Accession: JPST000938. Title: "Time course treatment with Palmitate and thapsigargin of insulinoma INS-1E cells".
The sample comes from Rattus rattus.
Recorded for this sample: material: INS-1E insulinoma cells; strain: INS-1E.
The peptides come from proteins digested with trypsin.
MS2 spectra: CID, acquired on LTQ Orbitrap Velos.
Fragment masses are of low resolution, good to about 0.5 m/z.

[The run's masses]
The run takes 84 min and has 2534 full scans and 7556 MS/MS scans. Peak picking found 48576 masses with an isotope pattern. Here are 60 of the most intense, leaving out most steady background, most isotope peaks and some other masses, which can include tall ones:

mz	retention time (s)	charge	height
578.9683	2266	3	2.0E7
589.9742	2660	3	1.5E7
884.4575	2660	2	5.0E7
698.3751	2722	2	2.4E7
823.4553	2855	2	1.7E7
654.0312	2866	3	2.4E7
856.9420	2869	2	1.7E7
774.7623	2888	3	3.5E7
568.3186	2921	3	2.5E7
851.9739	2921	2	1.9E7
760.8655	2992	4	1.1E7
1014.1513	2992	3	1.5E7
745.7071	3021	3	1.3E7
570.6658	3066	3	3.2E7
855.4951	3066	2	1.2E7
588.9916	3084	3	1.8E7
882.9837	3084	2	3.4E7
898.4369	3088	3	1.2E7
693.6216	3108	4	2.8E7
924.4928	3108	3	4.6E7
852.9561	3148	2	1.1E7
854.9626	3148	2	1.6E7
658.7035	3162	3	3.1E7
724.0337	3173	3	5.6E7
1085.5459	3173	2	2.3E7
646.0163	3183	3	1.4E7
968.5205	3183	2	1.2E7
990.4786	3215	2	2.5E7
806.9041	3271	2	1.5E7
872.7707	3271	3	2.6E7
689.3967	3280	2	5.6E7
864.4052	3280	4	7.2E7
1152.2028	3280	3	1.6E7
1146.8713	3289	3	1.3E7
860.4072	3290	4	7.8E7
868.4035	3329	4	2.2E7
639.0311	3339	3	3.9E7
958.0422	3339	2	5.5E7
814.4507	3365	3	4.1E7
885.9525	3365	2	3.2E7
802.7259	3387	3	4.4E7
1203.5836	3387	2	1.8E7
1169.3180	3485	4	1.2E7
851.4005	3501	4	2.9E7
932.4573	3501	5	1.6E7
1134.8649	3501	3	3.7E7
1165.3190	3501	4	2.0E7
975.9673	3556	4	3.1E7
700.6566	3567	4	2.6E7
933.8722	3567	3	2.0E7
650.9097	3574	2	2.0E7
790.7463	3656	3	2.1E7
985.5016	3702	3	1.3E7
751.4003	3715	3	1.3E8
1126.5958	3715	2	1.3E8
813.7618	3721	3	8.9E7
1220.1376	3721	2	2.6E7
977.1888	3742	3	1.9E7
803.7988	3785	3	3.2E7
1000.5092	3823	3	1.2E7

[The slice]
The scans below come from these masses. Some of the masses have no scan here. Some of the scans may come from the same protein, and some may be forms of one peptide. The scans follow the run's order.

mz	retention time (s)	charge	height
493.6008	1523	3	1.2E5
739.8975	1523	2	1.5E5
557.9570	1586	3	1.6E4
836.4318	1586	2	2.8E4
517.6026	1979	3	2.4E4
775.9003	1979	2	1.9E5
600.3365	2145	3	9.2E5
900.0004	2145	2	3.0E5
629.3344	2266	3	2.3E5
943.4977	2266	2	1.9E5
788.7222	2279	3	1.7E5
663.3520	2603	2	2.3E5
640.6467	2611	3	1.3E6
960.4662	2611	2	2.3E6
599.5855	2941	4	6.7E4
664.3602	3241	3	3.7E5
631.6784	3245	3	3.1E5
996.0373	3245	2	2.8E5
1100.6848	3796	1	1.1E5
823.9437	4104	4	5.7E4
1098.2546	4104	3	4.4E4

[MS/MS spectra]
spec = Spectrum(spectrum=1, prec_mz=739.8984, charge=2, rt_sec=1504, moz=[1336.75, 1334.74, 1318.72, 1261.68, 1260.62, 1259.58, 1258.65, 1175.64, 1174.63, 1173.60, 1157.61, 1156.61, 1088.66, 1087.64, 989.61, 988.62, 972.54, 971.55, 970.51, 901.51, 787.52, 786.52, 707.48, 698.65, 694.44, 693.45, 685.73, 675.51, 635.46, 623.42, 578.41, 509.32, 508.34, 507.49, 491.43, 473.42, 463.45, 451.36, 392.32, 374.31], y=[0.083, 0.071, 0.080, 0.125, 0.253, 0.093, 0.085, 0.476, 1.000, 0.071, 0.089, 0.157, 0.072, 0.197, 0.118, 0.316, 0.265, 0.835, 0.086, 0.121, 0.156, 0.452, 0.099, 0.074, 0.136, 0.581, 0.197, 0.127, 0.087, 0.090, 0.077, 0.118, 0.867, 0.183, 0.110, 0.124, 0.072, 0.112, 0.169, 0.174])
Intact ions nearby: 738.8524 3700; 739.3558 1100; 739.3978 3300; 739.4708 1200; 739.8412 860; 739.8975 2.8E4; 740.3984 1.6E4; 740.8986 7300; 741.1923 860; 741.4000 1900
Peptide: [iTRAQ8plex]-SVSDYDGK[iTRAQ8plex] [very high, 99%]
Ions assigned:
392.32: b1
451.36: y1
463.45: a2
473.42: b2-H2O
491.43: b2
508.34: y2
509.32: y2 13C
578.41: b3
623.42: y3
675.51: b4-H2O
693.45: b4
694.44: b4 13C
786.52: y4
787.52: y4 13C
901.51: y5
970.51: y6-H2O
971.55: b6
972.54: b6 13C
988.62: y6
989.61: y6 13C
1087.64: y7
1088.66: y7 13C

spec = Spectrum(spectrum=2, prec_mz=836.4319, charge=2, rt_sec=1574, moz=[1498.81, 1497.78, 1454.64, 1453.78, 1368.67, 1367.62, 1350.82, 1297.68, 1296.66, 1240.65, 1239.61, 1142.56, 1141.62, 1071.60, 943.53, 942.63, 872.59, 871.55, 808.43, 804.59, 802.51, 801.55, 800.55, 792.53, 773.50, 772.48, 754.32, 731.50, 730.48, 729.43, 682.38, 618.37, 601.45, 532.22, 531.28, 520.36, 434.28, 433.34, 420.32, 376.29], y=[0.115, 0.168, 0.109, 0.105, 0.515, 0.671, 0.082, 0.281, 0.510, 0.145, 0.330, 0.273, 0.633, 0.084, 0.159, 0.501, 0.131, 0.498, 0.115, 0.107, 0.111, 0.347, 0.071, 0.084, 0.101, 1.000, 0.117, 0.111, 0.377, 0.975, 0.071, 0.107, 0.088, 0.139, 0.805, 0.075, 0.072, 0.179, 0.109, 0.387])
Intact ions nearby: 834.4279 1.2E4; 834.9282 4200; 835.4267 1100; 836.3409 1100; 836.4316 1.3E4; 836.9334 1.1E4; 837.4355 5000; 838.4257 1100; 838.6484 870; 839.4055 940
Peptide: [iTRAQ8plex]-AGPAEAPQDAGIDR [very high, 99%]
Ions assigned:
376.29: b1
433.34: b2
434.28: b2 13C
531.28: y5
532.22: y5 13C
601.45: b4
801.55: b6
802.51: b6 13C
871.55: y8
872.59: y8 13C
942.63: y9
943.53: y9 13C
1071.60: y10
1141.62: b9
1142.56: y11
1239.61: y12
1240.65: y12 13C
1296.66: y13
1297.68: y13 13C
1497.78: b13
1498.81: b13 13C

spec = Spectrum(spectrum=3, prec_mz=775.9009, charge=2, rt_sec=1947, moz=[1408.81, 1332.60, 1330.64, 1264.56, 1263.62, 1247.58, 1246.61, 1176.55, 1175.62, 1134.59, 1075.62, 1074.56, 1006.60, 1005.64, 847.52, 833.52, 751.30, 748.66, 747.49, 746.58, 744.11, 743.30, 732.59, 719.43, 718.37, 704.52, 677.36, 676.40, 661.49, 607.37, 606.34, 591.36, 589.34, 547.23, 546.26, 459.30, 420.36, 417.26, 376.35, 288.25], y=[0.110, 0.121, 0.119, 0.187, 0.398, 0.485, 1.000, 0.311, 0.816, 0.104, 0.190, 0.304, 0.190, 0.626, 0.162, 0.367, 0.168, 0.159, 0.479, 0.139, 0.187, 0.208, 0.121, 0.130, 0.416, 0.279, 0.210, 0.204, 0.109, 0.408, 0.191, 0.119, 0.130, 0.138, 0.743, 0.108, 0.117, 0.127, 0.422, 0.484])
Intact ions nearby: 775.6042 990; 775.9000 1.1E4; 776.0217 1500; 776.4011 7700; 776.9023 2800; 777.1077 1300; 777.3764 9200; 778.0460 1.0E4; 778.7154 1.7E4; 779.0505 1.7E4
Peptide: [iTRAQ8plex]-ATGGIEGDEEIR [very high, 99%]
Ions assigned:
288.25: y2
376.35: b1
417.26: y3
459.30: b2-H2O
546.26: y4
547.23: y4 13C
591.36: b4
661.49: y5
676.40: a5
704.52: b5
718.37: y6
719.43: y6 13C
833.52: b6
847.52: y7
1005.64: b8
1006.60: b8 13C
1074.56: y10
1075.62: y10 13C
1134.59: b9
1175.62: y11
1176.55: y11 13C
1263.62: b10
1264.56: b10 13C

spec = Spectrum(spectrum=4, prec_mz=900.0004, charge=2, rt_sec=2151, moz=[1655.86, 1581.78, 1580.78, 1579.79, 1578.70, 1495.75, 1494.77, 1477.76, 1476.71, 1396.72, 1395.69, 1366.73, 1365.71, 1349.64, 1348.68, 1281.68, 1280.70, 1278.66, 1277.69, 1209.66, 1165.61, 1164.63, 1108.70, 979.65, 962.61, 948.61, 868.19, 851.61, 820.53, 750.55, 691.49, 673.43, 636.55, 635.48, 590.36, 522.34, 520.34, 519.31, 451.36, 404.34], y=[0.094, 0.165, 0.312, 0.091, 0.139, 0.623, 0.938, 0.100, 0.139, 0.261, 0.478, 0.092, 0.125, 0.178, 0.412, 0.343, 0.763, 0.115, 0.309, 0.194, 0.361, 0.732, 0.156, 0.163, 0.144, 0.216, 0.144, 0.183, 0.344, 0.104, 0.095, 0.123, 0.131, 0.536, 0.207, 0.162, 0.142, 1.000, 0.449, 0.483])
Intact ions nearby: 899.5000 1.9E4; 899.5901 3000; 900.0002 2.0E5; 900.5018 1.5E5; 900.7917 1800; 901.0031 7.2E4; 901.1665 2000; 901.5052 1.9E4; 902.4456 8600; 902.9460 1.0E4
Peptide: [iTRAQ8plex]-VDATEQTDLAK[iTRAQ8plex] [very high, 99%]
Ions assigned:
404.34: b1
451.36: y1
519.31: b2
520.34: b2 13C
522.34: y2
590.36: b3
635.48: y3
636.55: y3 13C
673.43: b4-H2O
691.49: b4
750.55: y4
820.53: b5
851.61: y5
948.61: b6
962.61: y6-NH3
979.65: y6
1108.70: y7
1164.63: b8
1165.61: b8 13C
1209.66: y8
1277.69: b9
1278.66: b9 13C
1280.70: y9
1281.68: y9 13C
1348.68: b10
1349.64: b10 13C
1395.69: y10
1396.72: y10 13C

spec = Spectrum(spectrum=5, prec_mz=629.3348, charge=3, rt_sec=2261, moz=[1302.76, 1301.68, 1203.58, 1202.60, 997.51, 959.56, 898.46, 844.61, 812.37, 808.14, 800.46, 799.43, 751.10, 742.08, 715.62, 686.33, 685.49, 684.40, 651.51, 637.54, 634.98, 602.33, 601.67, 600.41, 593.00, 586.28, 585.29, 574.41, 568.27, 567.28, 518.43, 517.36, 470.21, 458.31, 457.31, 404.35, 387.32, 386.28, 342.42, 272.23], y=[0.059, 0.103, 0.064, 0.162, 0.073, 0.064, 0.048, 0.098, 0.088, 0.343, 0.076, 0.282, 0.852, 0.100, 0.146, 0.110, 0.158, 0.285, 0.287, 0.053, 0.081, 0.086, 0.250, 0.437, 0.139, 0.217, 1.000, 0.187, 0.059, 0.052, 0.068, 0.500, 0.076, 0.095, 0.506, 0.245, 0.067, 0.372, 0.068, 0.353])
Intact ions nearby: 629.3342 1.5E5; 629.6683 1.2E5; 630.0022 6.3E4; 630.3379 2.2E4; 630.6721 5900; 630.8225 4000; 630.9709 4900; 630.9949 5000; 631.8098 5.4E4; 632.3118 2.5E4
Peptide: [iTRAQ8plex]-VLTPEDQDVQANPR [very high, 99%]
Ions assigned:
272.23: y2
386.28: y3
387.32: y3 13C
404.35: b1
457.31: y4
458.31: y4 13C
517.36: b2
518.43: b2 13C
567.28: y5-H2O
568.27: y5-NH3
585.29: y5
593.00: b8-H2O^2+
600.41: b3-H2O
601.67: b8^2+
634.98: y11^2+
651.51: b9^2+
684.40: y6
715.62: b10^2+ or b4
742.08: y13^2+ or b11-H2O^2+
751.10: b11^2+
799.43: y7
800.46: y7 13C
808.14: b12^2+
844.61: b5
959.56: b6
1202.60: b8
1203.58: b8 13C
1301.68: b9
1302.76: b9 13C

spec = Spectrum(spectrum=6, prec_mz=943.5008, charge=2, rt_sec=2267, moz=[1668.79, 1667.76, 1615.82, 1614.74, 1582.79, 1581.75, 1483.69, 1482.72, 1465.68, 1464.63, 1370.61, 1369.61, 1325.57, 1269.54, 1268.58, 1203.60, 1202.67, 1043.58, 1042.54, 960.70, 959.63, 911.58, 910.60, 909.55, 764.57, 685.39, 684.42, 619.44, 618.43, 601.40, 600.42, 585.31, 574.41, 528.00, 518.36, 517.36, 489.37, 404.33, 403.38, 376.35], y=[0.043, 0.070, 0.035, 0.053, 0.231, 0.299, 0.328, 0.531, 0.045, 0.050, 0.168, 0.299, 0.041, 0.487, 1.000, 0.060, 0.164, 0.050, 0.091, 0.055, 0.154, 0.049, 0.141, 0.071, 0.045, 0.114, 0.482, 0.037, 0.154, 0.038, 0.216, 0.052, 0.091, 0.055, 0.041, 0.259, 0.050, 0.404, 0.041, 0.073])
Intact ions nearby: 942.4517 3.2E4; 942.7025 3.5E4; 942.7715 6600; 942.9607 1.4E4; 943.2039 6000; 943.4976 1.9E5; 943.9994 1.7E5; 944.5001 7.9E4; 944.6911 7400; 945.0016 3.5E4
Same neutral mass as scan 5, at another charge and at about the same time. Recurring here: scan 5's b1, b2, b6, b8, y5 and y6.
Peptide: [iTRAQ8plex]-VLTPEDQDVQANPR [very high, 99%]
Ions assigned:
376.35: a1
404.33: b1
489.37: a2
517.36: b2
518.36: b2 13C
585.31: y5
600.42: b3-H2O
618.43: b3
619.44: b3 13C
684.42: y6
909.55: y8-H2O
910.60: y8-NH3
911.58: y8-NH3 13C
959.63: b6
960.70: b6 13C
1042.54: y9
1043.58: y9 13C
1202.67: b8
1203.60: b8 13C
1268.58: y11
1269.54: y11 13C
1369.61: y12
1370.61: y12 13C
1464.63: y13-H2O
1482.72: y13
1483.69: y13 13C
1614.74: b12
1615.82: b12 13C

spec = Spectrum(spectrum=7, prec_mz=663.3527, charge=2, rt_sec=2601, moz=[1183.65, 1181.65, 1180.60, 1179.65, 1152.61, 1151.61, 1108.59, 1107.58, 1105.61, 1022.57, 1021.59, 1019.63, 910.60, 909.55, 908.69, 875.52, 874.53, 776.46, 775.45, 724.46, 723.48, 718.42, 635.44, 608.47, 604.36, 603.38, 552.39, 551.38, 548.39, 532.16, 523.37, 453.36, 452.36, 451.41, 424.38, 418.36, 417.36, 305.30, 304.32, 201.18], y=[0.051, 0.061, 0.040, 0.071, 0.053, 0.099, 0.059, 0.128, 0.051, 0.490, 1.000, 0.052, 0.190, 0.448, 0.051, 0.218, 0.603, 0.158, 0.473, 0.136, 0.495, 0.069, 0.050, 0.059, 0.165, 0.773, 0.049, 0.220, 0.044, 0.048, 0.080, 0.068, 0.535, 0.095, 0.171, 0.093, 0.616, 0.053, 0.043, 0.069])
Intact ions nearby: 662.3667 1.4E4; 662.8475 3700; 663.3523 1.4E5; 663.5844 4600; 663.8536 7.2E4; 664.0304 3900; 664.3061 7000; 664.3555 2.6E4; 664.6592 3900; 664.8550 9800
Peptide: [iTRAQ8plex]-FVGDADLER [very high, 99%]
Ions assigned:
304.32: y2
417.36: y3
418.36: y3 13C
424.38: a1
452.36: b1
453.36: b1 13C
523.37: a2
551.38: b2
552.39: b2 13C
603.38: y5
604.36: y5 13C
608.47: b3
718.42: y6
723.48: b4
724.46: b4 13C
775.45: y7
874.53: y8
875.52: y8 13C
909.55: b6
910.60: b6 13C
1151.61: b8
1152.61: b8 13C

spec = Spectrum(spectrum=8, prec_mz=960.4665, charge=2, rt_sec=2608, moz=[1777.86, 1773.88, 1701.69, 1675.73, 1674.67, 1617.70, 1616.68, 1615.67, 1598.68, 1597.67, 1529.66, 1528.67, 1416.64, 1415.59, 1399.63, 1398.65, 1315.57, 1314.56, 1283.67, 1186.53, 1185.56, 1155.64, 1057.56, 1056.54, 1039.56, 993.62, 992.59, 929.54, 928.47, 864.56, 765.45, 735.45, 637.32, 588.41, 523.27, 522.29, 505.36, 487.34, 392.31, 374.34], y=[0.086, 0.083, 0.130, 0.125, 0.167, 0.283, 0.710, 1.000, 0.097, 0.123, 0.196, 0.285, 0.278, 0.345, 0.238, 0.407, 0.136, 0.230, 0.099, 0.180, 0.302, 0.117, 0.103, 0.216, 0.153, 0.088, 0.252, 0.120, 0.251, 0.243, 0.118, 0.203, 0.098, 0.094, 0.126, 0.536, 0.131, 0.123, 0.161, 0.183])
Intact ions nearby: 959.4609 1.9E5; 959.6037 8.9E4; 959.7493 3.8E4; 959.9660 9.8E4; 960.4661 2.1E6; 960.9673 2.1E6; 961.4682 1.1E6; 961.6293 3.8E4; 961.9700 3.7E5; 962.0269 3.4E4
Peptide: [iTRAQ8plex]-SLTEEQYQDFEAR [very high, 99%]
Ions assigned:
374.34: y6-H2O^2+
392.31: b1
487.34: b2-H2O
505.36: b2
522.29: y4
523.27: y4 13C
588.41: b3-H2O
637.32: y5
735.45: b4
765.45: y6
864.56: b5
928.47: y7
929.54: y7 13C
992.59: b6
993.62: b6 13C
1039.56: y8-NH3
1056.54: y8
1057.56: y8 13C
1155.64: b7
1185.56: y9
1186.53: y9 13C
1283.67: b8
1314.56: y10
1315.57: y10 13C
1398.65: b9
1399.63: b9 13C
1415.59: y11
1416.64: y11 13C
1528.67: y12
1529.66: y12 13C
1674.67: b11
1675.73: b11 13C

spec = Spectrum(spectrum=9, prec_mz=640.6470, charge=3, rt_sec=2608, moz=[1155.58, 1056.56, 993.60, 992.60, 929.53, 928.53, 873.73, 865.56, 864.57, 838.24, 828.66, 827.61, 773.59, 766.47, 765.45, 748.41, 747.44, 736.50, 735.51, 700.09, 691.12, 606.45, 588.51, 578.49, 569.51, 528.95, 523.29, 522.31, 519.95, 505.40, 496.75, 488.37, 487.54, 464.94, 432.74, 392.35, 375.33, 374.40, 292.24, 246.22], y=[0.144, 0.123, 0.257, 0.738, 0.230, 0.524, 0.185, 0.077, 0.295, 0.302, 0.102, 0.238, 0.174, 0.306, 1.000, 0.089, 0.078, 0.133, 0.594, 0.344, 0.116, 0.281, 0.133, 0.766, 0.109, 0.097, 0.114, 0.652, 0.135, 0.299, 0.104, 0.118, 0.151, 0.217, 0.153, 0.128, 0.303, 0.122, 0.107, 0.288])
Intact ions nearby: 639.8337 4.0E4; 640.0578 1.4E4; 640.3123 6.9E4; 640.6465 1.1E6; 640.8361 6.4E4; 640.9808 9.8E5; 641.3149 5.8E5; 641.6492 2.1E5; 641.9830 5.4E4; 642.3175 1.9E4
The same neutral mass as scan 8, at another charge and at about the same time. The peaks in common include that scan's b4, b5, b6, b7, y4, y6, y7 and y8.
Peptide: [iTRAQ8plex]-SLTEEQYQDFEAR [very high, 99%]
Ions assigned:
246.22: y2
374.40: y6-H2O^2+
375.33: y3
392.35: b1
464.94: y7^2+
496.75: b6^2+
505.40: b2
519.95: y8-H2O^2+
522.31: y4
523.29: y4 13C
528.95: y8^2+
569.51: b7-H2O^2+
578.49: a3 or b7^2+
588.51: b3-H2O
606.45: b3
691.12: b9-H2O^2+
700.09: b9^2+
735.51: b4
736.50: b4 13C
747.44: y6-H2O
748.41: y6-NH3
765.45: y6
766.47: y6 13C
773.59: b10^2+
838.24: b11^2+
864.57: b5
865.56: b5 13C
873.73: b12^2+
928.53: y7
929.53: y7 13C
992.60: b6
993.60: b6 13C
1056.56: y8
1155.58: b7

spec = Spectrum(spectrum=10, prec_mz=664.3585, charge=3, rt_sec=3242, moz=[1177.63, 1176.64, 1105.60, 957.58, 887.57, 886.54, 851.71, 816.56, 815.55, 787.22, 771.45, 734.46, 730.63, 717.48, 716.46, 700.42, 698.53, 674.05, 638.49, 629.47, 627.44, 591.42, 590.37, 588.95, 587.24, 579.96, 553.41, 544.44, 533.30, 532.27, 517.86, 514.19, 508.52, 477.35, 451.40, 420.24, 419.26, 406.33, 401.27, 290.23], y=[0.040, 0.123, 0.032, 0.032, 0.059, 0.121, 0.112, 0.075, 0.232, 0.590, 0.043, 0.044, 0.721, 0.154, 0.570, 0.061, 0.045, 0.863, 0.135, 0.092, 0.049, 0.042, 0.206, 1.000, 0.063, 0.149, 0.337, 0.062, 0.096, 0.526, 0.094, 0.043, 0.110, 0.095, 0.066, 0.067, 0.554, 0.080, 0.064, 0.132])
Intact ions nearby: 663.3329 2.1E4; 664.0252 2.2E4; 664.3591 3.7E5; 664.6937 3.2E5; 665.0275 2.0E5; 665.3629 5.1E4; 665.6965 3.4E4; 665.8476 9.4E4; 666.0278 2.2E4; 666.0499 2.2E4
Peptide: [iTRAQ8plex]-TALGSGQDAAVALLEDR [very high, 99%]
Ions assigned:
290.23: y2
401.27: y3-H2O
406.33: b1
419.26: y3
420.24: y3 13C
477.35: b2
517.86: b8^2+
532.27: y4
533.30: y4 13C
544.44: b9-H2O^2+
553.41: b9^2+
579.96: b10-H2O^2+
588.95: b10^2+
590.37: b3
591.42: b3 13C
627.44: y5-H2O
638.49: b11^2+
674.05: b12^2+
698.53: y6-H2O
716.46: y6
717.48: y6 13C
730.63: b13^2+
734.46: b5
787.22: b14^2+
815.55: y7
816.56: y7 13C
851.71: b15^2+
886.54: y8
887.57: y8 13C
957.58: y9
1105.60: b9
1176.64: b10
1177.63: b10 13C

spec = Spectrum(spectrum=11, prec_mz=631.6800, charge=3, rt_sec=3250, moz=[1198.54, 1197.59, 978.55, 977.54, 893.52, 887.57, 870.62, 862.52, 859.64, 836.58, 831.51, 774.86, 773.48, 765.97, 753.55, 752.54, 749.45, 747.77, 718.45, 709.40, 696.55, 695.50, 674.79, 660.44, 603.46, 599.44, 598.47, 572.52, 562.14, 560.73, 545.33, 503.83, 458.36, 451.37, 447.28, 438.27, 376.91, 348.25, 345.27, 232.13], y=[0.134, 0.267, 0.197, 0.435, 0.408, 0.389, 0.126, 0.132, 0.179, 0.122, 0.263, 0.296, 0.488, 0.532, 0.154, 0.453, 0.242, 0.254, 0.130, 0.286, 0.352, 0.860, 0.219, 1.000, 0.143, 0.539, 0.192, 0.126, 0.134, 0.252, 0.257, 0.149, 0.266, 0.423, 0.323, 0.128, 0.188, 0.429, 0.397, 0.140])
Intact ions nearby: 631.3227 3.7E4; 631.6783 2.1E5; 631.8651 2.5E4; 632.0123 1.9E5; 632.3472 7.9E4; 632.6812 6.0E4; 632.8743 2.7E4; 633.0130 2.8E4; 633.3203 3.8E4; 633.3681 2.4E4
Peptide: [Acetyl]-SDSEK[iTRAQ8plex]LNLDSIIGR [very high, 99%]
Ions assigned:
232.13: y2
345.27: y3
447.28: b5^2+
458.36: y4
503.83: b6^2+
545.33: y5
560.73: b7^2+
660.44: y6
674.79: b9^2+
709.40: b10-H2O^2+
718.45: b10^2+
765.97: b11-H2O^2+
773.48: y7
774.86: b11^2+
831.51: b12^2+
887.57: y8
893.52: b5

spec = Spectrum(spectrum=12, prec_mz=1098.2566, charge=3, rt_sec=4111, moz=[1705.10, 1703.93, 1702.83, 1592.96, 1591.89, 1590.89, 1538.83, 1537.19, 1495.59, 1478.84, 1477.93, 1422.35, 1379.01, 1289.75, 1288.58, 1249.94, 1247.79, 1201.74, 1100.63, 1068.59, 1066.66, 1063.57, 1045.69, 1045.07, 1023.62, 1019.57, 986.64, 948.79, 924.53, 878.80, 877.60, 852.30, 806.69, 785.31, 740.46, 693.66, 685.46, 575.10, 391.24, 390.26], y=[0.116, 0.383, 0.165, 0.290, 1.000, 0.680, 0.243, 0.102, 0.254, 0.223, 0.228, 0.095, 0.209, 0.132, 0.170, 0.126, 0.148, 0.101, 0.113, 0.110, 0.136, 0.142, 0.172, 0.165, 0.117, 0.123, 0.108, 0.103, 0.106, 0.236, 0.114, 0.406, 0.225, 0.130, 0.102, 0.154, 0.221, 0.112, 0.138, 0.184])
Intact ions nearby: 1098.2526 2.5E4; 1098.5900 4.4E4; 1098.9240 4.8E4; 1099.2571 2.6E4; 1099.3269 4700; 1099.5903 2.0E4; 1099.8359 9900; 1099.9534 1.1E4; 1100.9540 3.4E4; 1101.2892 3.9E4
Peptide: [iTRAQ8plex]-QFLLAAEAVDDIPFGITSNSDVFSK[iTRAQ8plex] [high, 90%]
Ions assigned:
575.10: b8^2+
685.46: y3
693.66: b3
806.69: b4
852.30: y13^2+
877.60: b5
948.79: b6
986.64: y6
1023.62: y16^2+
1100.63: y7
1247.79: b9
1288.58: y9
1289.75: y9 13C
1477.93: b11
1478.84: b11 13C
1590.89: b12
1702.83: y13

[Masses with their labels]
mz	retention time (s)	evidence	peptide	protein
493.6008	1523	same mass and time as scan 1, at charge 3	[iTRAQ8plex]-SVSDYDGK[iTRAQ8plex]	P4hb
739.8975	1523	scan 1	[iTRAQ8plex]-SVSDYDGK[iTRAQ8plex]	P4hb
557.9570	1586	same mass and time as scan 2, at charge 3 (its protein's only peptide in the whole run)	[iTRAQ8plex]-AGPAEAPQDAGIDR	Zfp446 (rests on one peptide)
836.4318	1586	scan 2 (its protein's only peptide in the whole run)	[iTRAQ8plex]-AGPAEAPQDAGIDR	Zfp446 (rests on one peptide)
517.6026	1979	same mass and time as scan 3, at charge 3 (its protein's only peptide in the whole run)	[iTRAQ8plex]-ATGGIEGDEEIR	St18 (rests on one peptide)
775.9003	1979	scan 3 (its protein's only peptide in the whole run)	[iTRAQ8plex]-ATGGIEGDEEIR	St18 (rests on one peptide)
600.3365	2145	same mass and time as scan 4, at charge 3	[iTRAQ8plex]-VDATEQTDLAK[iTRAQ8plex]	Pdia4
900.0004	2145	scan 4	[iTRAQ8plex]-VDATEQTDLAK[iTRAQ8plex]	Pdia4
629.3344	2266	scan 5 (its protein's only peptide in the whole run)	[iTRAQ8plex]-VLTPEDQDVQANPR	Mettl15 (rests on one peptide)
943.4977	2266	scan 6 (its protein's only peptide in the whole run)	[iTRAQ8plex]-VLTPEDQDVQANPR	Mettl15 (rests on one peptide)
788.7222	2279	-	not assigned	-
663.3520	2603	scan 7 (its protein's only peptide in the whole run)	[iTRAQ8plex]-FVGDADLER	Ctnnd1 (rests on one peptide)
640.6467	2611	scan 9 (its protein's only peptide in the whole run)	[iTRAQ8plex]-SLTEEQYQDFEAR	Atp9a (rests on one peptide)
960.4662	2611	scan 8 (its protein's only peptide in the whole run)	[iTRAQ8plex]-SLTEEQYQDFEAR	Atp9a (rests on one peptide)
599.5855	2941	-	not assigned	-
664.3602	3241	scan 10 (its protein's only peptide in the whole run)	[iTRAQ8plex]-TALGSGQDAAVALLEDR	Psmb10 (rests on one peptide)
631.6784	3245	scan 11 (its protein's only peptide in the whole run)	[Acetyl]-SDSEK[iTRAQ8plex]LNLDSIIGR	Ppp1ca (rests on one peptide)
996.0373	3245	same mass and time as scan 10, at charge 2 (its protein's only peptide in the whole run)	[iTRAQ8plex]-TALGSGQDAAVALLEDR	Psmb10 (rests on one peptide)
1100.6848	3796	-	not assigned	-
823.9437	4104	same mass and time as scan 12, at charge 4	[iTRAQ8plex]-QFLLAAEAVDDIPFGITSNSDVFSK[iTRAQ8plex]	P4hb
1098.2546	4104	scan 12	[iTRAQ8plex]-QFLLAAEAVDDIPFGITSNSDVFSK[iTRAQ8plex]	P4hb

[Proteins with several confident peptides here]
- Scans 1 and 12: 2 peptides of Protein disulfide-isomerase (P4hb, P04785, Rattus norvegicus). These scans cover residues 173-197 and 266-273 of its 509 residues.